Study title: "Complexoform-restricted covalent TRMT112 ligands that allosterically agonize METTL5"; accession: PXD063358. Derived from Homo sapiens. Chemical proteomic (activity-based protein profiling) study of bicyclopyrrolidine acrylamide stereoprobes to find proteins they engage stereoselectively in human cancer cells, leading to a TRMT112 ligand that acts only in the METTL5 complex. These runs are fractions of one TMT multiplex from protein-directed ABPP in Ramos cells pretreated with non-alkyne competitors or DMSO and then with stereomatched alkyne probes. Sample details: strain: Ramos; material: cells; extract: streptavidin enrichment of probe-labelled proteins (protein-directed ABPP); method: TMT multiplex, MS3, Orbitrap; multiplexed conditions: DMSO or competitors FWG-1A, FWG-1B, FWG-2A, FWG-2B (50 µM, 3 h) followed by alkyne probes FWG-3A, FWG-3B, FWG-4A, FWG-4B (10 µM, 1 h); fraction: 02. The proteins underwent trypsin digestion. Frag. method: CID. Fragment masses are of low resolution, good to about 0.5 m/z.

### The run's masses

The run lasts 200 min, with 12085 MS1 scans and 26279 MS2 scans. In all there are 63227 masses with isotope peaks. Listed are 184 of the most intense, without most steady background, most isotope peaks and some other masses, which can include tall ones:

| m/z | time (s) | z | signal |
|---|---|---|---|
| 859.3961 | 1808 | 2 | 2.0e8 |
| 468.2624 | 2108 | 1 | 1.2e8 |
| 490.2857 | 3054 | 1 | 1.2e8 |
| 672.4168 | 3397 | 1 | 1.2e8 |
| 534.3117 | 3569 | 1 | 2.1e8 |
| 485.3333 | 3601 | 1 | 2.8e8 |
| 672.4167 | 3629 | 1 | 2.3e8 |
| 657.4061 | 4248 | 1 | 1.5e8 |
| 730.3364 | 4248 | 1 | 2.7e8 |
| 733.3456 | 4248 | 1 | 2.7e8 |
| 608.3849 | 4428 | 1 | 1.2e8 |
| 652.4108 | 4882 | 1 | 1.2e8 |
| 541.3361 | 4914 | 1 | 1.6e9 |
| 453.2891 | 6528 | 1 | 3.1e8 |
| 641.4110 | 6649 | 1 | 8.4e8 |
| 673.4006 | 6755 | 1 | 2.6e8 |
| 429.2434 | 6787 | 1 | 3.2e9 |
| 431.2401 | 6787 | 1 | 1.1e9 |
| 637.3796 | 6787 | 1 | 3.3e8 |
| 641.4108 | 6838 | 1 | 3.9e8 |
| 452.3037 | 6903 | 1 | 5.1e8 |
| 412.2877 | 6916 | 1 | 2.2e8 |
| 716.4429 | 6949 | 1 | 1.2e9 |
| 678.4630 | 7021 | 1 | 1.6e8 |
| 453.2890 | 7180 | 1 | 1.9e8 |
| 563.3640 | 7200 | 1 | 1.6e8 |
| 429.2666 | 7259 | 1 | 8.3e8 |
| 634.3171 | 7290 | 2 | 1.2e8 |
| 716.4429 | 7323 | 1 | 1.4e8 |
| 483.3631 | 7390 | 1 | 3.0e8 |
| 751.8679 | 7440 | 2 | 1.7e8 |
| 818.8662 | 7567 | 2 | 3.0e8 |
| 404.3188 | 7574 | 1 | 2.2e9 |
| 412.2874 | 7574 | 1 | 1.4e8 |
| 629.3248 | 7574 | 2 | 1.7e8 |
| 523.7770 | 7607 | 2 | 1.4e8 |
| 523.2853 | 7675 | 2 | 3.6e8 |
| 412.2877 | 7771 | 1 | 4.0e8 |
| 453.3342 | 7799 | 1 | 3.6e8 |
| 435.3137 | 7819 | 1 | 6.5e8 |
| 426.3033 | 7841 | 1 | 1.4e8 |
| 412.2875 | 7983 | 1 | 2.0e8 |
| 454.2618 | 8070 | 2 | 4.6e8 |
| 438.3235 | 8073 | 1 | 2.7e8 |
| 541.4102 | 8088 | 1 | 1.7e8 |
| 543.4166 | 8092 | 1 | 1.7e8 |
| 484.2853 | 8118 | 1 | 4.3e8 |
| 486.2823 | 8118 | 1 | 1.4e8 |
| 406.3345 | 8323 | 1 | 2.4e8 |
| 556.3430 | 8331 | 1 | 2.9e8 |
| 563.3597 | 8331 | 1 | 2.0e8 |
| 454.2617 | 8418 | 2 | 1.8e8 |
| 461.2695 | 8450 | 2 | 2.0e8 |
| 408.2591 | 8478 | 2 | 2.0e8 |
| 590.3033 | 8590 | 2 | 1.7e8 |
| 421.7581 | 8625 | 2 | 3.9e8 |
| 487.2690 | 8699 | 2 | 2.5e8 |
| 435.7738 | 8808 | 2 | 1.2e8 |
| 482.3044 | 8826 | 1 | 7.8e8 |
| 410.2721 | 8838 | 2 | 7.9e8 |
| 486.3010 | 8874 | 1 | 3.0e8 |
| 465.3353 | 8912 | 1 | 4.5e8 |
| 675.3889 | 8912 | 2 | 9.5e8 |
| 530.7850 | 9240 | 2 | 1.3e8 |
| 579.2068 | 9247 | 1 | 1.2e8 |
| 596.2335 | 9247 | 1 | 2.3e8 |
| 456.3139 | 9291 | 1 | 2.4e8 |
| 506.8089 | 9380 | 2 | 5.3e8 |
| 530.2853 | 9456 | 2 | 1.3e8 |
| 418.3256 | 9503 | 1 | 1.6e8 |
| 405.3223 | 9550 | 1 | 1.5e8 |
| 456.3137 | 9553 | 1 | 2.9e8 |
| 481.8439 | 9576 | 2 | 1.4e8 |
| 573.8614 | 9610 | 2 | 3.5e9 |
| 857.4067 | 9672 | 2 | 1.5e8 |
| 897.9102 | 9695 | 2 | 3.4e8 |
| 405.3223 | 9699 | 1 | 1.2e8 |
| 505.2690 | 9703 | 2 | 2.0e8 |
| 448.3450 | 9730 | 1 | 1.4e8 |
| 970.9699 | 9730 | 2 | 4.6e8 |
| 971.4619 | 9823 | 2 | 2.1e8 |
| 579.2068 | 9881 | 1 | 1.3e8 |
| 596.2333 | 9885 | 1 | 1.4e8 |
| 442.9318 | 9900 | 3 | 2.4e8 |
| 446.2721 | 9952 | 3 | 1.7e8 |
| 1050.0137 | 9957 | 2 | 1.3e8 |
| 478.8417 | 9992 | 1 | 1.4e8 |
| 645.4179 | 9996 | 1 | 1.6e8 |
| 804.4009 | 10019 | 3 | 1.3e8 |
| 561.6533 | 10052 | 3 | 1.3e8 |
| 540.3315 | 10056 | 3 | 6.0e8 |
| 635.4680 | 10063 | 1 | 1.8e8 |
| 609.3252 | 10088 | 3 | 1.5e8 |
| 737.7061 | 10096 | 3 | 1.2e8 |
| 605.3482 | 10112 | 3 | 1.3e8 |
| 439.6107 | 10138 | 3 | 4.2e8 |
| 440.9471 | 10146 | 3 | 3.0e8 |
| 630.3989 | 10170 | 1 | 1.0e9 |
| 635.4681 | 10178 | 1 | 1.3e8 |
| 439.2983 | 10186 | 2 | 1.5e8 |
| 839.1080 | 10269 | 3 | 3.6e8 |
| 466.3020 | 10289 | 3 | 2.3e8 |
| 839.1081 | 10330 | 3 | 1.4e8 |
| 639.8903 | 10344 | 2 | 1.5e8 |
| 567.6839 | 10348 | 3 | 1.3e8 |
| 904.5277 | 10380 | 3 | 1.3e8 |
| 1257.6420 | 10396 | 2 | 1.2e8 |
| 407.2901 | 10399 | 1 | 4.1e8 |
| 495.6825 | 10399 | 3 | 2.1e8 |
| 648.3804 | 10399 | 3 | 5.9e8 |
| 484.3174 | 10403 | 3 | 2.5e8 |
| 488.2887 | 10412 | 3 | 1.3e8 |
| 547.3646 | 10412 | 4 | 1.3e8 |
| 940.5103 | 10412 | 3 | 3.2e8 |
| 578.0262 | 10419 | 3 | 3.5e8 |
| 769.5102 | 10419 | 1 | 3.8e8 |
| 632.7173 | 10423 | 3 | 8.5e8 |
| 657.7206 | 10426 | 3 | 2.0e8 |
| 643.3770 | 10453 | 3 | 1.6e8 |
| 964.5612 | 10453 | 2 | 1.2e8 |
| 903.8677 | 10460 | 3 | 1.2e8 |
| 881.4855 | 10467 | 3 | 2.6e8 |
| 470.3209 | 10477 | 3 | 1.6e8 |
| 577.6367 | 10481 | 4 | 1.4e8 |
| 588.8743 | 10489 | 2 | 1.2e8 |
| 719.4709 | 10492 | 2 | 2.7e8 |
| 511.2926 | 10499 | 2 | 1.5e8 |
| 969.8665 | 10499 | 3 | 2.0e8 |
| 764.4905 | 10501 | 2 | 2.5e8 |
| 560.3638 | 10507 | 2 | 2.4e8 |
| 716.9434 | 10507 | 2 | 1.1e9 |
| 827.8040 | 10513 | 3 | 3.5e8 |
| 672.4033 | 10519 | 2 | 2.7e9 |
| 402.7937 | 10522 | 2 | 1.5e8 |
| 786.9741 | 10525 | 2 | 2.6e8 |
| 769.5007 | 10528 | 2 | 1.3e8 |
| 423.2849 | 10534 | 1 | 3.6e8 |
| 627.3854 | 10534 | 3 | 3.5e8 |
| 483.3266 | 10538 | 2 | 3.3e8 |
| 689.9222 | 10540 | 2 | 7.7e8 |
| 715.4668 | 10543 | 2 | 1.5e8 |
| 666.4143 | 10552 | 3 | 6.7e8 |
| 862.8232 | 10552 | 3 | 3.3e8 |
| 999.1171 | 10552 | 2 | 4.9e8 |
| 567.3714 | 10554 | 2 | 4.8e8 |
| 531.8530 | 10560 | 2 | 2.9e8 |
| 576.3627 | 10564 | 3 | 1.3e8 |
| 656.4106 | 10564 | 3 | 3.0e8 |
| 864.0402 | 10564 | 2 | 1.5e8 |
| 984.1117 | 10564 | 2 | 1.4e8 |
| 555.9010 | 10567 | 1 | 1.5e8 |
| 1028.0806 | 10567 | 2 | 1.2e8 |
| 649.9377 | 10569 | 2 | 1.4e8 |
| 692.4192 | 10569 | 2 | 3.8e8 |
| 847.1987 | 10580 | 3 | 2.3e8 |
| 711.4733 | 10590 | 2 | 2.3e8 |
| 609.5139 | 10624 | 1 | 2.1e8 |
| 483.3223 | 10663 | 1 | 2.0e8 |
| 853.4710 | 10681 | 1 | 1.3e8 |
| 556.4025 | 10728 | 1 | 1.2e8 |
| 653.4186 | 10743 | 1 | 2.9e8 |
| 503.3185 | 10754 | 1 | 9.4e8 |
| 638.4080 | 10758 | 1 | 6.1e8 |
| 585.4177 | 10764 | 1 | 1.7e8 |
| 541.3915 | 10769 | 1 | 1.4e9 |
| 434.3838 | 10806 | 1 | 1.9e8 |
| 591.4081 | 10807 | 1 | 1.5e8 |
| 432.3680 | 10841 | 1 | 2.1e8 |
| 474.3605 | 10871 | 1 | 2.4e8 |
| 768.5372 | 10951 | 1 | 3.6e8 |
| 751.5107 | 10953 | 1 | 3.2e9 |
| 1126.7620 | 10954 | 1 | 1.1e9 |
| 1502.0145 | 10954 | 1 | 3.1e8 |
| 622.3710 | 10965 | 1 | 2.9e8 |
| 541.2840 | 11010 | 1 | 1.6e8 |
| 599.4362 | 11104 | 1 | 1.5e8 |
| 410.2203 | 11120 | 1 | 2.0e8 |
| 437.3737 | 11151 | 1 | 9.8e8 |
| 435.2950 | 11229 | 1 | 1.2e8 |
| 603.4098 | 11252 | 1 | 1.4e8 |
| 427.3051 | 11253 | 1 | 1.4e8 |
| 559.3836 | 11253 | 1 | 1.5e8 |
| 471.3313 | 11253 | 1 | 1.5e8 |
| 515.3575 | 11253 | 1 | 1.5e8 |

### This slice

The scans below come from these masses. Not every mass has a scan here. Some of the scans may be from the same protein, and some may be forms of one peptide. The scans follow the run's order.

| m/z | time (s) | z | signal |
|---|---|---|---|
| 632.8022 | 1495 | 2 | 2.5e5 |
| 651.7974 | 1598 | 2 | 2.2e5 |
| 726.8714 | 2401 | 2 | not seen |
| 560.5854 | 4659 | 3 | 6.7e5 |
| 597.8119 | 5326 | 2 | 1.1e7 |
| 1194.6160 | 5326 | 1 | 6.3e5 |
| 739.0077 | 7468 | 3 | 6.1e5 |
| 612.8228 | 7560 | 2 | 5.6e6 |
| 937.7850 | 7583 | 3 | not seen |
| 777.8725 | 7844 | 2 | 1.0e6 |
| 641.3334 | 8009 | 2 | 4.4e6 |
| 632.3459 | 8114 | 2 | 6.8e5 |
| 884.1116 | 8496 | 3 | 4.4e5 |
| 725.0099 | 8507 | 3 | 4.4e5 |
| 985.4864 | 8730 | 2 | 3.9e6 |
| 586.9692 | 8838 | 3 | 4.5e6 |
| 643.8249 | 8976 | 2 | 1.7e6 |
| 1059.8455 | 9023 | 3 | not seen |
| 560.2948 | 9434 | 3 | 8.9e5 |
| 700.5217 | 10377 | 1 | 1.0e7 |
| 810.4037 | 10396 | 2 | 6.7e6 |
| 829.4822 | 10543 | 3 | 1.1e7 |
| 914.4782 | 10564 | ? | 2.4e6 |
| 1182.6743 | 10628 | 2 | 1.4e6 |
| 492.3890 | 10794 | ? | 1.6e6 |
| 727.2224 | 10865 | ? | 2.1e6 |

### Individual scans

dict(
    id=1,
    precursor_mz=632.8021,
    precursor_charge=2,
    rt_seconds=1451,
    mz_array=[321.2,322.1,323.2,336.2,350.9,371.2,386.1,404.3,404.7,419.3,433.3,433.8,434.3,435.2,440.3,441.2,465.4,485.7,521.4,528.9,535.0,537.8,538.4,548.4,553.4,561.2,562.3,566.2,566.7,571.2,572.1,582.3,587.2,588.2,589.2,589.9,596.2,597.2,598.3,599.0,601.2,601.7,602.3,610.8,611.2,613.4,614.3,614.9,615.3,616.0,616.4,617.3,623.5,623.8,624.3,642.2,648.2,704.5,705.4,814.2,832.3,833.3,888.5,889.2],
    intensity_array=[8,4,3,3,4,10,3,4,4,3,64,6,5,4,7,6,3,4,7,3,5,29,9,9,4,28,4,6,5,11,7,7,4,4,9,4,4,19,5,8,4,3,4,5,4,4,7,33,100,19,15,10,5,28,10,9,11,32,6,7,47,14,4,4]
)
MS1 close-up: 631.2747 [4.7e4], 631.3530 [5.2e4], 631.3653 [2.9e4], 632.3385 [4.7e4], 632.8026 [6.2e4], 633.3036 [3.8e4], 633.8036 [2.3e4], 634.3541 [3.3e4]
Proposed peptides: {"(tmtpro)-QPSSPSGEGD": "about even, 55%", "something else": "about even, 45%"}
From: Raftlin (RFTN1, Q14699), if the peptide is right
Peaks accounted for: 433.3: b1+; 832.3: y9+; 704.5: b4+; 623.8: prec-H2O++; 561.2: y6+; 833.3: y9+ 13C; 648.2: y7+; 617.3: b3+; 705.4: b4+ 13C; 888.5: b6+; 562.3: y6+ 13C

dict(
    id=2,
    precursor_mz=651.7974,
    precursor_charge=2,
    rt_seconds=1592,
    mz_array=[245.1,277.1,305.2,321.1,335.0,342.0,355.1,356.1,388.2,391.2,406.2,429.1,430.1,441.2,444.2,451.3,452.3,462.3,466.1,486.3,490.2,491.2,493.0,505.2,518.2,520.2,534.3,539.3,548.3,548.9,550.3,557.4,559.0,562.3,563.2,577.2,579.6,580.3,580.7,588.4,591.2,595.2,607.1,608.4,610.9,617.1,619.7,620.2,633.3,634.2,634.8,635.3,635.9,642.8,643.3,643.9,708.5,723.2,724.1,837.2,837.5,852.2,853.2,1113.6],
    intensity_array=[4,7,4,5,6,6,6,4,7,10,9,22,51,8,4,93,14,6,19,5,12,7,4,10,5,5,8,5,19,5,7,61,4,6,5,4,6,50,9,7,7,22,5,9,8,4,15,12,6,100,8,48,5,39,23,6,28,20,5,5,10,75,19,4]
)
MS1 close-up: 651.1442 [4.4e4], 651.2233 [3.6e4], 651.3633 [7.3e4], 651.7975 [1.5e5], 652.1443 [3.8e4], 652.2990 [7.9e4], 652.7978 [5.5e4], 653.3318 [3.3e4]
Proposed peptides: {"(ac)-M(ox)EM(ox)EQEK(tmtpro)": "almost certain, 99%"}
From: NAD kinase (NADK, O95544)
Peaks accounted for: 451.3: y1+; 852.2: b6+; 557.4: y6++; 580.3: y2+; 642.8: prec-H2O++; 708.5: y3+; 595.2: b4+; 723.2: b5+; 548.3: y6-H2O++; 466.1: b3+; 853.2: b6+ 13C; 452.3: y1+ 13C; 837.5: y4+; 562.3: y2-H2O+; 724.1: b5+ 13C; 577.2: b4-H2O+; 1113.6: y6+

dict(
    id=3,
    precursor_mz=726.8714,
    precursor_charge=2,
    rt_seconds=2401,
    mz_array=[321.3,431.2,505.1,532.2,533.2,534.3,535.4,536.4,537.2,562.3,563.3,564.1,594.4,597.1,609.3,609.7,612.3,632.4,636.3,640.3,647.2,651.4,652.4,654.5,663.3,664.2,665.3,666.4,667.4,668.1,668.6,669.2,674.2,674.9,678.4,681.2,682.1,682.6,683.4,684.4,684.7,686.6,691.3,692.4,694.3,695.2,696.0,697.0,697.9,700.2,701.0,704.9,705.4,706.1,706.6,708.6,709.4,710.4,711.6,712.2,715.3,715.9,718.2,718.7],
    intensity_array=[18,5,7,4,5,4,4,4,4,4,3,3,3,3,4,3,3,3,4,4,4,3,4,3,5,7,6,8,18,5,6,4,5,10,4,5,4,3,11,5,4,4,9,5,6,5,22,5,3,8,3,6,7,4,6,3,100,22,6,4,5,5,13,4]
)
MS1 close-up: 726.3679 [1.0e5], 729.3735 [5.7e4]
Proposed peptides: no reliable match

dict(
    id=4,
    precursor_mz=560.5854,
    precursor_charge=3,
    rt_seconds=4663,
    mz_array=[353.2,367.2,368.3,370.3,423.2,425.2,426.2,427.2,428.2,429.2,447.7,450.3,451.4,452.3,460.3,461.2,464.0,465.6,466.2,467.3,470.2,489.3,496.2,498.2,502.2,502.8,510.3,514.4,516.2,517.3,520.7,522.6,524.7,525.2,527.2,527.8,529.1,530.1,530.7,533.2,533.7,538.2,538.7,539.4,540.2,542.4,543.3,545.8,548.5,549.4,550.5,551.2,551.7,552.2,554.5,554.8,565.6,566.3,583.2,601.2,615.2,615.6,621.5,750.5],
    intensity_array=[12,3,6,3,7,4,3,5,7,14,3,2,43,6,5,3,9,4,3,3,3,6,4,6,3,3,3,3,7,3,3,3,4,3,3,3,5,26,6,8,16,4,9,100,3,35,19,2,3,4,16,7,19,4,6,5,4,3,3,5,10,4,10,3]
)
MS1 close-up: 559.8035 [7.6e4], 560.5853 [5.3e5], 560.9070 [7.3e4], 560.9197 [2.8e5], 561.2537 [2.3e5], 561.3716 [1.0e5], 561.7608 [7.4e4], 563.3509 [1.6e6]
Proposed peptides: no confident match

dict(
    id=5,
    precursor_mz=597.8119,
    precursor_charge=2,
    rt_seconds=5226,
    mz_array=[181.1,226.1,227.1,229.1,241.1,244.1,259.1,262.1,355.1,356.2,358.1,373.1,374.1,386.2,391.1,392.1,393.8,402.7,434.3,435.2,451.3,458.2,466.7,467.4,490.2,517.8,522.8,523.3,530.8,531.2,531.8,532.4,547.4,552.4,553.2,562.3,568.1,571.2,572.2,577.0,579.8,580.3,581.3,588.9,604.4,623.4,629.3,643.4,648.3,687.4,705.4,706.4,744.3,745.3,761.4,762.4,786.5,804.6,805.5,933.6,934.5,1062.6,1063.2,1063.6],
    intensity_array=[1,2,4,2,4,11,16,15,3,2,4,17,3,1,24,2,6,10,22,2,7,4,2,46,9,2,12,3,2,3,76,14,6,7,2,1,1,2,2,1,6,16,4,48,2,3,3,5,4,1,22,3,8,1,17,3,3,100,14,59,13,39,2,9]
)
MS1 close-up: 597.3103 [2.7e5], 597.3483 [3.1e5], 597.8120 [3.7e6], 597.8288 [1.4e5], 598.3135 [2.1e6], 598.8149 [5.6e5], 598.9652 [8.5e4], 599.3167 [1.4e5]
Proposed peptides: {"(tmtpro)-ELGTVEEN": "almost certain, 99%"}
From: Raftlin (RFTN1, Q14699)
Peaks accounted for: 804.6: b5+; 933.6: b6+; 588.9: prec-H2O++; 1062.6: b7+; 391.1: y3+; 434.3: b1+; 705.4: b4+; 373.1: y3-H2O+; 761.4: y7+; 262.1: y2+; 805.5: b5+ 13C; 934.5: b6+ 13C; 244.1: y2-H2O+; 490.2: y4+; 744.3: y7-NH3+; 547.4: b2+; 648.3: y6+; 786.5: b5-H2O+; 762.4: y7+ 13C; 706.4: b4+ 13C; 392.1: y3+ 13C; 435.2: b1+ 13C; 604.4: b3+; 745.3: y7-NH3+ 13C; 687.4: b4-H2O+

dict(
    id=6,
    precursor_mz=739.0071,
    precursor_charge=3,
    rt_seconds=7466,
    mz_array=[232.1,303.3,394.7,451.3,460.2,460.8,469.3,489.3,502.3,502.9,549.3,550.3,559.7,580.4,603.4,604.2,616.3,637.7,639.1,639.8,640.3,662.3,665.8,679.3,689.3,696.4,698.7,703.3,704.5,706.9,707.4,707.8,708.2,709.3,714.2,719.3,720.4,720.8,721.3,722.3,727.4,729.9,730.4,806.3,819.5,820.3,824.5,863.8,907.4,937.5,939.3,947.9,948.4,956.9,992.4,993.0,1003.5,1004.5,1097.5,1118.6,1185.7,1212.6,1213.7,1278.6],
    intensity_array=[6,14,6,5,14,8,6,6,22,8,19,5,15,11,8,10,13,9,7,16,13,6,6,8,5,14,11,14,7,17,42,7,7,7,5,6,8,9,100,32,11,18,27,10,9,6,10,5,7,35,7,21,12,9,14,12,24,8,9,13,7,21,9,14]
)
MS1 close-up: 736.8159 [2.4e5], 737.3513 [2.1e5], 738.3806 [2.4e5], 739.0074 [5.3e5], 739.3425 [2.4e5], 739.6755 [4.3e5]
Proposed peptides: {"(tmtpro)-SEESSIC(cam)DPSSENSVAGR": "almost certain, 99%"}
From: Ligand-dependent nuclear receptor corepressor-like protein (LCORL, Q8N3X6)
Peaks accounted for: 937.5: b6+; 1003.5: y10+; 502.3: y10++; 1212.6: b8+; 549.3: b7++; 639.8: y12++; 559.7: y11++; 992.4: b16++; 696.4: y13++; 1278.6: y12+; 303.3: y3+; 1118.6: y11+; 698.7: b10++; 824.5: b5+; 1097.5: b7+; 1213.7: b8+ 13C; 956.9: b15++; 819.5: y8+; 1004.5: y10+ 13C; 603.4: y6+; 907.4: b14++; 489.3: y5+; 469.3: b6++; 719.3: b4-H2O+; 232.1: y2+

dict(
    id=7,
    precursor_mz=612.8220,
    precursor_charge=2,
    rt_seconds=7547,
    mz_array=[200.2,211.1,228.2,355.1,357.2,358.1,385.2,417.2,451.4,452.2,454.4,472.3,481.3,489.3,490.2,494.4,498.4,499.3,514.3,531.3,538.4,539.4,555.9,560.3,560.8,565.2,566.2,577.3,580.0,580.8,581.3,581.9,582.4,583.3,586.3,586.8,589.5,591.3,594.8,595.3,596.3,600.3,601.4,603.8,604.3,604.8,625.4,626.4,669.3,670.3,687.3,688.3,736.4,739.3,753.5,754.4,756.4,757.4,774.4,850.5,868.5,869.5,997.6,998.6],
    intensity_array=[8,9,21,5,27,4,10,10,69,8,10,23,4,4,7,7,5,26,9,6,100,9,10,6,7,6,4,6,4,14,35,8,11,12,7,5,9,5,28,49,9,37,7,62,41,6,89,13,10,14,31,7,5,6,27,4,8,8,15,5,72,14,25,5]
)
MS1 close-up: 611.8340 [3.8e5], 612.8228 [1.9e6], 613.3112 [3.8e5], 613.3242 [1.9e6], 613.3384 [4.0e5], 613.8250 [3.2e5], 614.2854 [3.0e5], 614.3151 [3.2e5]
Proposed peptides: {"NLEDQSSK(tmtpro)": "almost certain, 99%"}
From: Raftlin (RFTN1, Q14699)
Peaks accounted for: 538.4: y2+; 625.4: y3+; 868.5: y5+; 451.4: y1+; 603.8: prec-H2O++; 600.3: b5+; 687.3: b6+; 753.5: y4+; 357.2: b3+; 499.3: y6++; 997.6: y6+; 472.3: b4+; 228.2: b2+; 774.4: b7+; 869.5: y5+ 13C; 670.3: b6-NH3+; 626.4: y3+ 13C; 583.3: b5-NH3+; 555.9: y7++; 669.3: b6-H2O+; 211.1: b2-NH3+; 539.4: y2+ 13C; 757.4: b7-NH3+; 452.2: y1+ 13C; 756.4: b7-H2O+; 200.2: a2+; 601.4: b5+ 13C; 688.3: b6+ 13C; 998.6: y6+ 13C; 736.4: y4-NH3+; 850.5: y5-H2O+; 754.4: y4+ 13C; 358.1: b3+ 13C

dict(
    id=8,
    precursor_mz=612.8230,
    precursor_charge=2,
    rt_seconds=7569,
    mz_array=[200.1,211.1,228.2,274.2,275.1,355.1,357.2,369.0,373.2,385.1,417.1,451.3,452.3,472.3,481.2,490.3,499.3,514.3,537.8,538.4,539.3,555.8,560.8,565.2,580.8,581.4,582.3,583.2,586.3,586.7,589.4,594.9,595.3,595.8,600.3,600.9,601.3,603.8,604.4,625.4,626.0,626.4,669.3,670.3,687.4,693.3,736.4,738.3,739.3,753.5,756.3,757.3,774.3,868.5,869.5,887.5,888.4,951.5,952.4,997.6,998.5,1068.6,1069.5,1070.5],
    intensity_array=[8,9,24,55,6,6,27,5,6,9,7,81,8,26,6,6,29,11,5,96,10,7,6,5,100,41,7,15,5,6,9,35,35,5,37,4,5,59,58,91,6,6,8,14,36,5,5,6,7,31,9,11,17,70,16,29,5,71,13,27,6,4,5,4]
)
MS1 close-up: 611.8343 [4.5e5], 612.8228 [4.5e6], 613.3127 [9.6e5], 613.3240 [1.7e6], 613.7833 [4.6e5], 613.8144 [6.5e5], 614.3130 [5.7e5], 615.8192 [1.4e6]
Same precursor as scan 7 and at about the same time. Recurring here: scan 7's y1+, y2+, y3+, y4+, y5+, y6+, y6++ and y7++.
Proposed peptides: {"NLEDQSSK(tmtpro)": "almost certain, 99%"}
From: Raftlin (RFTN1, Q14699)
Peaks accounted for: 538.4: y2+; 625.4: y3+; 451.3: y1+; 868.5: y5+; 603.8: prec-H2O++; 600.3: b5+; 687.4: b6+; 753.5: y4+; 499.3: y6++; 997.6: y6+; 357.2: b3+; 472.3: b4+; 228.2: b2+; 774.3: b7+; 869.5: y5+ 13C; 583.2: b5-NH3+; 670.3: b6-NH3+; 757.3: b7-NH3+; 539.3: y2+ 13C; 211.1: b2-NH3+; 756.3: b7-H2O+; 669.3: b6-H2O+; 200.1: a2+; 452.3: y1+ 13C; 555.8: y7++; 998.5: y6+ 13C; 736.4: y4-NH3+

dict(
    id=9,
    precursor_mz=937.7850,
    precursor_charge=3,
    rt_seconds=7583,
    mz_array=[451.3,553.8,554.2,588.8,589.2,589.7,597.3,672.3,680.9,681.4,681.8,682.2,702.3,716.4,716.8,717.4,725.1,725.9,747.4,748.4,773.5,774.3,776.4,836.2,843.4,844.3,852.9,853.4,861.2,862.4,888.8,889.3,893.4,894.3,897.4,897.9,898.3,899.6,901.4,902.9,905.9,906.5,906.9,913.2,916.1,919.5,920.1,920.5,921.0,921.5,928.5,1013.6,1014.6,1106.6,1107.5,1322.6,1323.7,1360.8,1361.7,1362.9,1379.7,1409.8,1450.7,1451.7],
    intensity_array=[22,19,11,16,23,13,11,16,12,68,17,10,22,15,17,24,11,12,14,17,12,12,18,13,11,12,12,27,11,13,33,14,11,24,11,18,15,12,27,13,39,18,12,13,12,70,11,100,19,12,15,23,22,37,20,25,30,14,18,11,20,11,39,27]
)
Proposed peptides: {"(tmtpro)-TDDQENVSADAPSPAQEN(deam)GEK(tmtpro)": "more likely than not, 75%", "(tmtpro)-TDDQENVSADAPSPAQ(deam)ENGEK(tmtpro)": "less likely, 5%", "something else": "less likely, 20%"}
From: Nuclear prelamin A recognition factor (NARF, Q9UHQ1)
Peaks accounted for, assuming the first: 681.4: y10++; 1450.7: b11+; 1106.6: b7+; 853.4: y14++; 1451.7: b11+ 13C; 451.3: y1+; 1107.5: b7+ 13C; 1379.7: b10+; 1361.7: y10+; 716.8: y11++ or b11-H2O++; 747.4: b4-NH3+; 902.9: y15++; 774.3: y12++ or b12++; 725.9: b11++; 893.4: b5+; 1362.9: y10+ 13C

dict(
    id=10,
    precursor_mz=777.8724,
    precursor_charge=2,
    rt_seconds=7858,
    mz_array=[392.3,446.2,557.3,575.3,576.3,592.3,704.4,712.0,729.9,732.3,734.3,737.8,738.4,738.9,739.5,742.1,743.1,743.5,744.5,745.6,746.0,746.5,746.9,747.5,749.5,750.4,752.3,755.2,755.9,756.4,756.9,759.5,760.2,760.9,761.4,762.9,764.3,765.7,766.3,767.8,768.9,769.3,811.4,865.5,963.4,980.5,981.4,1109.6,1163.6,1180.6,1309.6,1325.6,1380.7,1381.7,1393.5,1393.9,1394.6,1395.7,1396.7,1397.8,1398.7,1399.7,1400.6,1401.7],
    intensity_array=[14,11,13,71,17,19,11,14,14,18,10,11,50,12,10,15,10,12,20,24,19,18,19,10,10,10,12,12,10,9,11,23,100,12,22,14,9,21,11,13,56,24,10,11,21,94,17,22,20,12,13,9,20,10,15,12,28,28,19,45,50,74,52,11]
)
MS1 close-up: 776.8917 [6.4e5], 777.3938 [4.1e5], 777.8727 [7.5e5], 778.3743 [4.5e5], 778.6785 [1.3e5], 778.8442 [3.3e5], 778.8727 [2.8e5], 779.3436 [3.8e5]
Proposed peptides: {"(tmtpro)-SAEC(cam)IDEAAER": "almost certain, 99%"}
From: Xaa-Arg dipeptidase (PM20D2, Q8IYS1)
Peaks accounted for: 980.5: b6+; 575.3: y5+; 768.9: prec-H2O++; 1109.6: b7+; 963.4: y8+; 1380.7: b10+; 1163.6: y10+; 592.3: b3+; 981.4: b6+ 13C; 576.3: y5+ 13C; 392.3: b1+; 557.3: y5-H2O+; 752.3: b4+; 1180.6: b8+; 446.2: y4+; 865.5: b5+; 1381.7: b10+ 13C; 734.3: b4-H2O+

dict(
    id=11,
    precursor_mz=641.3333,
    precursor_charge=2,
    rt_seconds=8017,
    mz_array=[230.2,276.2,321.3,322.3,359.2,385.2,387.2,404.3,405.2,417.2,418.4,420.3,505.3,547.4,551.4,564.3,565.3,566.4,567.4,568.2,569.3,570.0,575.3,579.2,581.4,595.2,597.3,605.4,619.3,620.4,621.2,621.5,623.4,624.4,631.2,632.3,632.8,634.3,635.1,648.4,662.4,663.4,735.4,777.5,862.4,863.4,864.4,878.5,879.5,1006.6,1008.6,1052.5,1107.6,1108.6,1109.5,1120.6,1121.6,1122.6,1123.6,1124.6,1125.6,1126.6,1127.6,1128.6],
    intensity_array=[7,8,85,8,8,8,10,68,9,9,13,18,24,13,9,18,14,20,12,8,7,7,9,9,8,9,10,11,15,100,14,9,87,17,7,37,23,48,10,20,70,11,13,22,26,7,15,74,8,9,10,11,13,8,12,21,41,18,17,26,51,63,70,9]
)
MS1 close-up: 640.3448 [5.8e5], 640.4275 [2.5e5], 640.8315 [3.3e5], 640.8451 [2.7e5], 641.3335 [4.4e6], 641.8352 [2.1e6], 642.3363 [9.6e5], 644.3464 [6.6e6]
Proposed peptides: {"(tmtpro)-LEDTDQTR": "highly likely, 95%"}
From: Nondiscriminating glutamyl-tRNA synthetase EARS2, mitochondrial (EARS2, Q5JPH6)
Peaks accounted for: 620.4: y5+; 878.5: b5+; 662.4: b3+; 404.3: y3+; 634.3: a3+; 632.3: prec-H2O++; 864.4: y7+; 621.2: y5+ 13C; 418.4: b1+; 547.4: b2+; 1107.6: b7+; 735.4: y6+; 663.4: b3+ 13C; 387.2: y3-NH3+; 1006.6: b6+; 405.2: y3+ 13C; 359.2: y6-H2O++; 1108.6: b7+ 13C; 879.5: b5+ 13C; 276.2: y2+

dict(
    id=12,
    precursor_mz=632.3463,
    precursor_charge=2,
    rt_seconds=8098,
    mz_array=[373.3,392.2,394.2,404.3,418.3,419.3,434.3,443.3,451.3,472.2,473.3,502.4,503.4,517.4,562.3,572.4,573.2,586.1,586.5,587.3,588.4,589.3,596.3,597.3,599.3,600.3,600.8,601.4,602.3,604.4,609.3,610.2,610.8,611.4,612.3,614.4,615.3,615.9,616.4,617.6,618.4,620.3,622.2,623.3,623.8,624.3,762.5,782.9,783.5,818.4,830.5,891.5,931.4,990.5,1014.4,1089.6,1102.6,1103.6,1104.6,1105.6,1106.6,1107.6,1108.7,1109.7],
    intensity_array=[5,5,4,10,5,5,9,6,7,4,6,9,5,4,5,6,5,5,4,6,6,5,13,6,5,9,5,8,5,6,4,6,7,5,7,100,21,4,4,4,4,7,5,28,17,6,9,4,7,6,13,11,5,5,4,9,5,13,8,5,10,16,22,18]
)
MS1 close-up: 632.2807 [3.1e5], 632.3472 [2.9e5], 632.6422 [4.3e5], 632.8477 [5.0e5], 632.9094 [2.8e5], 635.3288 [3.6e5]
Proposed peptides: {"(tmtpro)-EAGAEEVVR": "almost certain, 98%"}
From: E3 ubiquitin-protein ligase Jade-2 (JADE2, Q9NQC1)
Peaks accounted for: 614.4: y5-NH3+; 623.3: prec-H2O++; 615.3: y5-NH3+ 13C; 830.5: y8+; 891.5: b6+; 502.4: y4+; 762.5: b5+; 1089.6: b8+; 434.3: b1+; 990.5: b7+; 373.3: y3+; 562.3: b3+

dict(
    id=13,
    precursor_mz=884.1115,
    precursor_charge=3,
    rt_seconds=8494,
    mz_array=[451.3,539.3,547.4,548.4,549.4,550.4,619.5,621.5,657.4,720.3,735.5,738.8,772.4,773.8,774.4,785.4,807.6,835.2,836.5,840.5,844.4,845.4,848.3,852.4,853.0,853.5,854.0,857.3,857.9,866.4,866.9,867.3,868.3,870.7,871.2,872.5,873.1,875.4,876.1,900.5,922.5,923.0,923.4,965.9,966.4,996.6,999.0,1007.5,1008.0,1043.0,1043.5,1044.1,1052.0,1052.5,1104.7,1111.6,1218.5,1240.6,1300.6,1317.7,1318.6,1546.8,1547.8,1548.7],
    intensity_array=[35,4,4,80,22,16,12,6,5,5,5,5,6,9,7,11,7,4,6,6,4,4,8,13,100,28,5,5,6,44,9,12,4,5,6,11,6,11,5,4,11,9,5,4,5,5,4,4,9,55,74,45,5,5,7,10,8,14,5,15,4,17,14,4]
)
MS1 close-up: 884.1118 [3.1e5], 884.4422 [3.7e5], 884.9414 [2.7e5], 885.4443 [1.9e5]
Proposed peptides: {"(tmtpro)-EEPVEEAEEEAPEASTAPK(tmtpro)": "highly likely, 90%"}
From: Zinc finger and BTB domain-containing protein 21 (ZBTB21, Q9ULJ3)
Peaks accounted for: 548.4: y2+; 1043.0: b17-H2O++; 451.3: y1+; 549.4: y2+ 13C; 1546.8: b11+; 1547.8: b11+ 13C; 619.5: y3+; 922.5: b14++; 773.8: b11++; 807.6: y5+; 1104.7: y8+; 720.3: y4+; 1052.0: b17++; 965.9: b15++

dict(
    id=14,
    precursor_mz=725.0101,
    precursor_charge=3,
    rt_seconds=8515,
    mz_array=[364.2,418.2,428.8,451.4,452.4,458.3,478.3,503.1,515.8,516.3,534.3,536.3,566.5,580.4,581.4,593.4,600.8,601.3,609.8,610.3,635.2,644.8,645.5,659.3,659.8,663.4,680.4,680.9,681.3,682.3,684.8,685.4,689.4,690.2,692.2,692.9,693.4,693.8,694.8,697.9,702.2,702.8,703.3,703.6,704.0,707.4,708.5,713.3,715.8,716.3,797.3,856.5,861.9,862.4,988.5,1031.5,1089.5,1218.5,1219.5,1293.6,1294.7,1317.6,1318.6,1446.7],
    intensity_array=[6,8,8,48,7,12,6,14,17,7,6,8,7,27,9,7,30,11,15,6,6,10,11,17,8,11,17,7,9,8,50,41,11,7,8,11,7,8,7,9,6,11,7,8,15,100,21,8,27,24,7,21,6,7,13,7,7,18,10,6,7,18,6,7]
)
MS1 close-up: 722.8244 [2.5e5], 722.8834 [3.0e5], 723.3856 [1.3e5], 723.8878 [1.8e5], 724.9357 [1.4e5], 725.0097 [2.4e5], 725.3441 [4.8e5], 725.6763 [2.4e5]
Proposed peptides: {"(tmtpro)-EM(ox)DYETEVEM(ox)EK(tmtpro)": "almost certain, 99%"}
From: Nuclear pore complex protein Nup160 (NUP160, Q12769)
Peaks accounted for: 451.4: y1+; 600.8: b7-H2O++; 580.4: y2+; 856.5: y4+; 1218.5: b7+; 1317.6: b8+; 659.3: b8++; 609.8: b7++; 988.5: b5+; 1219.5: b7+ 13C; 581.4: y2+ 13C; 536.3: b6-H2O++; 428.8: y4++; 1446.7: b9+; 1089.5: b6+; 452.4: y1+ 13C; 593.4: y7++; 1318.6: b8+ 13C; 364.2: y3++; 478.3: y5++

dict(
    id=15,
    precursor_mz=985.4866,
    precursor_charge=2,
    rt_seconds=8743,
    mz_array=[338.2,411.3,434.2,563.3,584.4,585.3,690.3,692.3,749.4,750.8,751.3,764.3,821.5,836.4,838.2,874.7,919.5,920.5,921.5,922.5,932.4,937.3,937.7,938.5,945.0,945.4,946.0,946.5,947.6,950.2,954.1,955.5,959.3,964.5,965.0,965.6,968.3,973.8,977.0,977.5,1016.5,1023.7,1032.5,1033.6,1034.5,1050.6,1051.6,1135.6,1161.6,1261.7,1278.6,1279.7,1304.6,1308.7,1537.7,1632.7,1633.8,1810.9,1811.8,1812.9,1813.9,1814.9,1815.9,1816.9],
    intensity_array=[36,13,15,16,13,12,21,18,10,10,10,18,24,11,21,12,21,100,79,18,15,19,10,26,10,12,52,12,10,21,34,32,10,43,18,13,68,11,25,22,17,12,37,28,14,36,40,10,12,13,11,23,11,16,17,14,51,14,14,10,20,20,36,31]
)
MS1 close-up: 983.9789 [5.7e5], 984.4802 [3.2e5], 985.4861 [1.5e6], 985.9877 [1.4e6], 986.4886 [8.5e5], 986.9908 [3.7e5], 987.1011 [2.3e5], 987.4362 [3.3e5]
Proposed peptides: {"(tmtpro)-EEEGSTIPIQEDYR": "almost certain, 99%"}
From: CD27 antigen (CD27, P26842)
Peaks accounted for: 920.5: y7+; 1032.5: b7-H2O+; 338.2: y2+; 1050.6: b7+; 919.5: b6-H2O+; 937.3: b6+; 692.3: b3+; 1016.5: y8-NH3+; 563.3: b2+; 434.2: b1+; 1632.7: b12+; 1261.7: y11-NH3+; 836.4: b5+; 1278.6: y11+; 749.4: b4+

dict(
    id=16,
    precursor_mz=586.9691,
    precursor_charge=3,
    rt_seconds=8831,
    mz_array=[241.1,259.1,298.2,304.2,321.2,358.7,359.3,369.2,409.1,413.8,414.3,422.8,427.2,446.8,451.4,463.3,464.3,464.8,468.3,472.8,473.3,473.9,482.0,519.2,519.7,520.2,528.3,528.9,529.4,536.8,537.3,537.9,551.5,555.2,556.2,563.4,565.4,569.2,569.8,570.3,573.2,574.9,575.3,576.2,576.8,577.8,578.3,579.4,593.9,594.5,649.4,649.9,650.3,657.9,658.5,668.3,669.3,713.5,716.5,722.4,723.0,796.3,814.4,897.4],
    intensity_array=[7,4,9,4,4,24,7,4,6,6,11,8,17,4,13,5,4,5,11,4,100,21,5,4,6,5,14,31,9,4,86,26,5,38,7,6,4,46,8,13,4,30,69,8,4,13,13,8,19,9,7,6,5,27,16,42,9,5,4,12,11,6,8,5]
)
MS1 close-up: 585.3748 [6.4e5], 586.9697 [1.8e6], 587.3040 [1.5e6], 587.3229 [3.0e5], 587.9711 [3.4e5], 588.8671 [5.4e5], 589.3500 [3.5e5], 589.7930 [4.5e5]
Proposed peptides: {"EGEEQLQTQHQK(tmtpro)": "almost certain, 99%"}
From: DNA-directed RNA polymerase II subunit RPB2 (POLR2B, P30876)
Peaks accounted for: 473.3: y5++; 537.3: y6++; 668.3: b6-H2O+; 555.2: b5-H2O+; 657.9: y8++; 358.7: y6+++ or y3++; 593.9: y7++; 427.2: b4-H2O+; 451.4: y1+; 722.4: y9++; 298.2: b3-H2O+; 669.3: b6-H2O+ 13C; 422.8: y4++; 814.4: b7+; 716.5: y3+; 573.2: b5+

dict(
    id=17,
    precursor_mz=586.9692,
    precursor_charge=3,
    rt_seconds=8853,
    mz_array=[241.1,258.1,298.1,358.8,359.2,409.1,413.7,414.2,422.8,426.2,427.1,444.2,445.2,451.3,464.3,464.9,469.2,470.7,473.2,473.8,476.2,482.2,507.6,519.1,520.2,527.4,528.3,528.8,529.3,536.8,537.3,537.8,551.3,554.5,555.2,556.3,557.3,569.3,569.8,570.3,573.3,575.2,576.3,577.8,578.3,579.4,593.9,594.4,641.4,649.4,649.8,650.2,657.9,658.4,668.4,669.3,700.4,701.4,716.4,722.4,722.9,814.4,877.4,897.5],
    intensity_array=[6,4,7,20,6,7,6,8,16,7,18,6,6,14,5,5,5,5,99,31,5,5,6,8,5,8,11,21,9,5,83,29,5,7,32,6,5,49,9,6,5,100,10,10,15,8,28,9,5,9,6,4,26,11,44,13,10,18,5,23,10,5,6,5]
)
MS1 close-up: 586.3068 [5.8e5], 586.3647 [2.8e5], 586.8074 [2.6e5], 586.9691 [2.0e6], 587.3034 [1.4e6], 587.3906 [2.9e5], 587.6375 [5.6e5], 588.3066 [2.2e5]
The same precursor as scan 16 and at about the same time. Shared peaks include that scan's y1+, y3+, y4++, y5++, y6++, y7++, y8++ and y9++.
Proposed peptides: {"EGEEQLQTQHQK(tmtpro)": "almost certain, 99%"}
From: DNA-directed RNA polymerase II subunit RPB2 (POLR2B, P30876)
Peaks accounted for: 473.2: y5++; 537.3: y6++; 555.2: b5-H2O+; 593.9: y7++; 657.9: y8++; 722.4: y9++; 358.8: y6+++ or y3++; 427.1: b4-H2O+; 422.8: y4++; 451.3: y1+; 298.1: b3-H2O+; 445.2: b4+; 814.4: b7+; 716.4: y3+; 573.3: b5+

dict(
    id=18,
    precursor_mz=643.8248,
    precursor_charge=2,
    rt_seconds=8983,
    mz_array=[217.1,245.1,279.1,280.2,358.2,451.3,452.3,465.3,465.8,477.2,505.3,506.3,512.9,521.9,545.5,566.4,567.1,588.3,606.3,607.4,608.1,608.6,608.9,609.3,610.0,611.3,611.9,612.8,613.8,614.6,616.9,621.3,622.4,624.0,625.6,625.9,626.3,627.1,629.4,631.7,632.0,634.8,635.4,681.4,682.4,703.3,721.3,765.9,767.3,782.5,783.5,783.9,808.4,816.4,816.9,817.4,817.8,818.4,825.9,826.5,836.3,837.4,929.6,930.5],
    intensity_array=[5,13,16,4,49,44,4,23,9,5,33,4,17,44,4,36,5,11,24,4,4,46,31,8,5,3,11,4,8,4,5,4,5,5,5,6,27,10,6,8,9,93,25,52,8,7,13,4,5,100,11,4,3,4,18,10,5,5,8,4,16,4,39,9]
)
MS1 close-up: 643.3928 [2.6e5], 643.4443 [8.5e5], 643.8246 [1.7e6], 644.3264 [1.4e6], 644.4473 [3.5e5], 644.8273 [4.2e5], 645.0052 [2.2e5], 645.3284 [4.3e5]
Proposed peptides: {"DELFTDDK(tmtpro)": "almost certain, 99%"}
From: Carnitine O-palmitoyltransferase 2, mitochondrial (CPT2, P23786)
Peaks accounted for: 782.5: y4+; 634.8: prec-H2O++; 681.4: y3+; 358.2: b3+; 521.9: y6++; 451.3: y1+; 929.6: y5+; 566.4: y2+; 505.3: b4+; 606.3: b5+; 465.3: y5++; 512.9: y6-H2O++; 836.3: b7+; 721.3: b6+; 245.1: b2+; 783.5: y4+ 13C; 588.3: b5-H2O+; 930.5: y5+ 13C; 682.4: y3+ 13C; 703.3: b6-H2O+; 217.1: a2+; 452.3: y1+ 13C; 837.4: b7+ 13C; 607.4: b5+ 13C; 506.3: b4+ 13C; 808.4: a7+

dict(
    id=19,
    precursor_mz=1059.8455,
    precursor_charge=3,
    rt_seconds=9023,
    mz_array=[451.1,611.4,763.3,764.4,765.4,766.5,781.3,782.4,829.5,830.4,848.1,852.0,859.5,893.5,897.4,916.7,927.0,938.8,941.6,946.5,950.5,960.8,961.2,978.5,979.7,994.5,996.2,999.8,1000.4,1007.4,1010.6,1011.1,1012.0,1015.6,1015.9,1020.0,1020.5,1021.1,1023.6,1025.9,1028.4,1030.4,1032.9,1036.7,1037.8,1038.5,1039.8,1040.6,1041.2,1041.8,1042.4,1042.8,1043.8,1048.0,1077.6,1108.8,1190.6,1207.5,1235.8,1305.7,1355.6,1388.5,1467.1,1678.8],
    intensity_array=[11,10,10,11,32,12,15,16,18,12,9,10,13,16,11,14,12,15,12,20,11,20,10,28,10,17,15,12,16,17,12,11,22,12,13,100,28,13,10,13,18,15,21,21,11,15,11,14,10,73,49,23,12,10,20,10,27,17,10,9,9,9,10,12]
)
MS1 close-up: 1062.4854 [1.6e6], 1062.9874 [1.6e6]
Proposed peptides: {"(tmtpro)-GSVSETIVIDDEEDM(ox)ETNQGQEK(tmtpro)": "almost certain, 99%"}
From: Zinc finger MYM-type protein 2 (ZMYM2, Q9UBW7)
Peaks accounted for: 1041.8: y15-H2O++; 765.4: y4+; 978.5: b7+; 1190.6: b9+; 1077.6: b8+; 1207.5: y18++ or b19++; 994.5: y14++; 1007.4: y6+; 893.5: y5+; 1678.8: b13+; 766.5: y4+ 13C; 897.4: b14++; 764.4: b5+; 1235.8: b20++; 1305.7: b10+

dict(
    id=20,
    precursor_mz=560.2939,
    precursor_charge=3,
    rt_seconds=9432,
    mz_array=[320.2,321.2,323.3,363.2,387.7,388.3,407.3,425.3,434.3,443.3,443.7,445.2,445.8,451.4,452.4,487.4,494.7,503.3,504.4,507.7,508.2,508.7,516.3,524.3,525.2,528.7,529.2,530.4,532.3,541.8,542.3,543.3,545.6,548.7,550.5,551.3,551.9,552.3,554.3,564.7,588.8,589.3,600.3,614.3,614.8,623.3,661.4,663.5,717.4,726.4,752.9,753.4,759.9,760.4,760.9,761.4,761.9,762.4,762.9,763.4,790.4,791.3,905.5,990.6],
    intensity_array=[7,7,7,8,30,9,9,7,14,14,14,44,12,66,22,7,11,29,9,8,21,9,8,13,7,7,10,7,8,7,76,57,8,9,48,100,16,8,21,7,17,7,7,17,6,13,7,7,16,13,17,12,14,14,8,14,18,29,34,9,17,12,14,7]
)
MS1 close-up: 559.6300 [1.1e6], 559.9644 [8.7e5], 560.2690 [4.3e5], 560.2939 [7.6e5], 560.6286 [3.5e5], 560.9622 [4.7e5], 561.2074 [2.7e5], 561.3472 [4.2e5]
Proposed peptides: {"(tmtpro)-ELNEDRDSGIAR": "almost certain, 99%"}
From: Folliculin-interacting protein 1 (FNIP1, Q8TF40)
Peaks accounted for: 445.2: y8++; 387.7: y7++; 503.3: y5+; 790.4: b4+; 752.9: b11++; 588.8: b7++; 717.4: b10++; 434.3: b1+; 905.5: b5+; 623.3: y11++ or b8-H2O++; 504.4: y5+ 13C; 661.4: b3+; 600.3: y6-H2O+

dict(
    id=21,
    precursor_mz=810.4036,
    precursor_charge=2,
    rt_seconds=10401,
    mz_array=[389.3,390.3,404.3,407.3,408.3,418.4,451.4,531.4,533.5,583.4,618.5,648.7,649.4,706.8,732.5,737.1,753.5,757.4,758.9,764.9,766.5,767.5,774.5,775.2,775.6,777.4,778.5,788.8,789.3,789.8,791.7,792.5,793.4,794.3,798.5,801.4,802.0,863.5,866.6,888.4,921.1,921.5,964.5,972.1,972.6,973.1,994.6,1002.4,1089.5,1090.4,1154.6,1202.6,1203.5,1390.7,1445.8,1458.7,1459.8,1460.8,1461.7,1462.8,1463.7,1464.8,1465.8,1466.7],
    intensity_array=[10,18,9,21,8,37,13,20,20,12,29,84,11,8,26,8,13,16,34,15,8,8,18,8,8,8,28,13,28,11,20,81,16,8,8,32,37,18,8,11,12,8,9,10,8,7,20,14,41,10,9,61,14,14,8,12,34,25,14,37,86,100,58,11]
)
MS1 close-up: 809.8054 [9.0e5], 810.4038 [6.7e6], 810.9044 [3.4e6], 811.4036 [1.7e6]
Proposed peptides: {"(tmtpro)-LLSNMMC(cam)QYR": "almost certain, 99%"}
From: Proteasome subunit beta type-8 (PSMB8, P28062)
Peaks accounted for: 1202.6: y9+; 1089.5: y8+; 418.4: b1+; 801.4: prec-H2O++; 618.5: b3+; 732.5: b4+; 531.4: b2+; 994.6: b6+; 863.5: b5+; 390.3: a1+; 757.4: y5+; 1002.4: y7+; 1203.5: y9+ 13C; 888.4: y6+; 1090.4: y8+ 13C; 1154.6: b7+; 1445.8: b9+

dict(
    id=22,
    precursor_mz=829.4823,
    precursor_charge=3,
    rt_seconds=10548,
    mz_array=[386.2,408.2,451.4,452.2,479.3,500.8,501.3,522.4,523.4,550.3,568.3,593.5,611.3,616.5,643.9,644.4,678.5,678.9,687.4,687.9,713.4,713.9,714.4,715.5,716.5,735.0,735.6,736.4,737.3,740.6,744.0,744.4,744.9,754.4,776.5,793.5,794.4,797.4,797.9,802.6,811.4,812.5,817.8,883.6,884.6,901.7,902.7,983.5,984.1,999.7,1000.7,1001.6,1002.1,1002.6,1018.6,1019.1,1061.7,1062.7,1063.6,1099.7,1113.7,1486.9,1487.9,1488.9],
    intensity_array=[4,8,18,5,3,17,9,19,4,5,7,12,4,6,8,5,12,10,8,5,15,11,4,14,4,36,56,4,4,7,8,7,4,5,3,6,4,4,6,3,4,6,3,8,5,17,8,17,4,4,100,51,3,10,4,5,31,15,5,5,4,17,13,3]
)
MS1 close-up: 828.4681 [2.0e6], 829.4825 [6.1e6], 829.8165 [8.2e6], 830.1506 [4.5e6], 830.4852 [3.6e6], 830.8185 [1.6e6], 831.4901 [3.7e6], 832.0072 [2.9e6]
Proposed peptides: {"(tmtpro)-VLVVSVC(cam)PQSLPYFAAK(tmtpro)": "almost certain, 99%"}
From: Nuclear prelamin A recognition factor (NARF, Q9UHQ1)
Peaks accounted for: 1000.7: y6+; 1001.6: y6+ 13C; 735.0: b11-H2O++; 1061.7: b7+; 522.4: y2+; 451.4: y1+; 500.8: y6++; 1486.9: b11+; 983.5: b15++ or y6-NH3+; 901.7: b6+; 713.4: y10++; 1062.7: b7+ 13C; 715.5: b4+; 1487.9: b11+ 13C; 593.5: y3+; 678.5: b10-H2O++; 902.7: b6+ 13C; 744.0: b11++; 883.6: b6-H2O+; 740.6: y4+; 793.5: y11++; 616.5: b3+; 452.2: y1+ 13C; 884.6: b6-H2O+ 13C; 716.5: b4+ 13C; 1113.7: y7+; 523.4: y2+ 13C; 802.6: b5+

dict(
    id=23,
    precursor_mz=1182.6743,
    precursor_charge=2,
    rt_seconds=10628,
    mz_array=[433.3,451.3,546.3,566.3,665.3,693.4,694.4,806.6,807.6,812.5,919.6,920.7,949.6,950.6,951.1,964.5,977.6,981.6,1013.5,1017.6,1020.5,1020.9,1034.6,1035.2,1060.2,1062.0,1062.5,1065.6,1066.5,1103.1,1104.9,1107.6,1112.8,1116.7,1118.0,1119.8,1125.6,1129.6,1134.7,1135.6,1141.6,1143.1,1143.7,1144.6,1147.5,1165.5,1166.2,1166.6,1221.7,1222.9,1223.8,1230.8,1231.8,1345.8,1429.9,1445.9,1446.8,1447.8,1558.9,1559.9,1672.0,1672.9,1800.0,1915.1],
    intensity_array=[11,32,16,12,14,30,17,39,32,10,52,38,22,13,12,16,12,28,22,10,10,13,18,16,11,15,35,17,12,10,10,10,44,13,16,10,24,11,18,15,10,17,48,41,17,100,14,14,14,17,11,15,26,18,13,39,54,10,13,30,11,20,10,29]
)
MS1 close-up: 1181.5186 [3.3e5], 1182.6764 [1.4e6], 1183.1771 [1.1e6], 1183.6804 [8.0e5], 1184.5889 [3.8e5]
Proposed peptides: {"(tmtpro)-QLFLITNSPFSFVDK(tmtpro)": "almost certain, 99%"}
From: 5'-nucleotidase domain-containing protein 2 (NT5DC2, Q9H857)
Peaks accounted for: 919.6: b5+; 1143.7: y7+; 1144.6: y7+ 13C; 1445.9: y10+; 806.6: b4+; 920.7: b5+ 13C; 451.3: y1+; 693.4: b3+; 1915.1: y14-NH3+; 1134.7: b7+; 694.4: b3+ 13C; 546.3: b2+; 1135.6: b7+ 13C; 1230.8: y8+; 665.3: y3+; 1221.7: b8+; 1558.9: y11+; 1116.7: b7-H2O+; 566.3: y2+; 433.3: b1+; 1672.0: y12+; 812.5: y4+; 1020.5: b6+

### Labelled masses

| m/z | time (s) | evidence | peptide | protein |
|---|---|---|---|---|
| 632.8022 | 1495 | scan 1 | (tmtpro)-QPSSPSGEGD (uncertain) | RFTN1, if the peptide is right |
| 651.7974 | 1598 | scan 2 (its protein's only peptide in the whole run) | (ac)-M(ox)EM(ox)EQEK(tmtpro) | NADK (rests on one peptide) |
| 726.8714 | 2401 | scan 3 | unassigned | - |
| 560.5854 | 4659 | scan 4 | unassigned | - |
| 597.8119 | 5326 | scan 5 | (tmtpro)-ELGTVEEN | RFTN1 |
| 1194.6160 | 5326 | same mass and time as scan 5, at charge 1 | (tmtpro)-ELGTVEEN | RFTN1 |
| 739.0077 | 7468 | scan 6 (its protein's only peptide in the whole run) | (tmtpro)-SEESSIC(cam)DPSSENSVAGR | LCORL (rests on one peptide) |
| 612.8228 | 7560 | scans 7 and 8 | NLEDQSSK(tmtpro) | RFTN1 |
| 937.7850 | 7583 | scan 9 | (tmtpro)-TDDQENVSADAPSPAQEN(deam)GEK(tmtpro) (site uncertain) | NARF |
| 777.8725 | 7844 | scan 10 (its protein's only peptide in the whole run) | (tmtpro)-SAEC(cam)IDEAAER | PM20D2 (rests on one peptide) |
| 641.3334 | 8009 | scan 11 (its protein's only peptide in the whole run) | (tmtpro)-LEDTDQTR | EARS2 (rests on one peptide) |
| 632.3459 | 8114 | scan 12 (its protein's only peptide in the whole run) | (tmtpro)-EAGAEEVVR | JADE2 (rests on one peptide) |
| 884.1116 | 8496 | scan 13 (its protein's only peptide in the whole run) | (tmtpro)-EEPVEEAEEEAPEASTAPK(tmtpro) | ZBTB21 (rests on one peptide) |
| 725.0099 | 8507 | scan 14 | (tmtpro)-EM(ox)DYETEVEM(ox)EK(tmtpro) | NUP160 |
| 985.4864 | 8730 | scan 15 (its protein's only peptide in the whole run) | (tmtpro)-EEEGSTIPIQEDYR | CD27 (rests on one peptide) |
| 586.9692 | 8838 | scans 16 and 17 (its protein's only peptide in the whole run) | EGEEQLQTQHQK(tmtpro) | POLR2B (rests on one peptide) |
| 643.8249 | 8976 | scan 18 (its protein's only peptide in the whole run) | DELFTDDK(tmtpro) | CPT2 (rests on one peptide) |
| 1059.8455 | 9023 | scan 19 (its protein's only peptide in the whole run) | (tmtpro)-GSVSETIVIDDEEDM(ox)ETNQGQEK(tmtpro) | ZMYM2 (rests on one peptide) |
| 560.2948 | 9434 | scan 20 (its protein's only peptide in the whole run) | (tmtpro)-ELNEDRDSGIAR | FNIP1 (rests on one peptide) |
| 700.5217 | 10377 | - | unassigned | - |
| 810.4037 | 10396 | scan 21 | (tmtpro)-LLSNMMC(cam)QYR | PSMB8 |
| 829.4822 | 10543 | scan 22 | (tmtpro)-VLVVSVC(cam)PQSLPYFAAK(tmtpro) | NARF |
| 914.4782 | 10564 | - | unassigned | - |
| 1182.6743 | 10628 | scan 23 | (tmtpro)-QLFLITNSPFSFVDK(tmtpro) | NT5DC2 |
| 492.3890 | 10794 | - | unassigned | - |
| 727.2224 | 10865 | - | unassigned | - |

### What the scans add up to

- Scans 5, 7 and 8: 2 peptides of Raftlin (RFTN1, Q14699). These scans cover residues 480-487 and 571-578 of its 578 residues. Scan 1 may belong here too.
- Scans 9 and 22: 2 peptides of Nuclear prelamin A recognition factor (NARF, Q9UHQ1). These scans cover residues 17-37 and 93-109 of its 456 residues.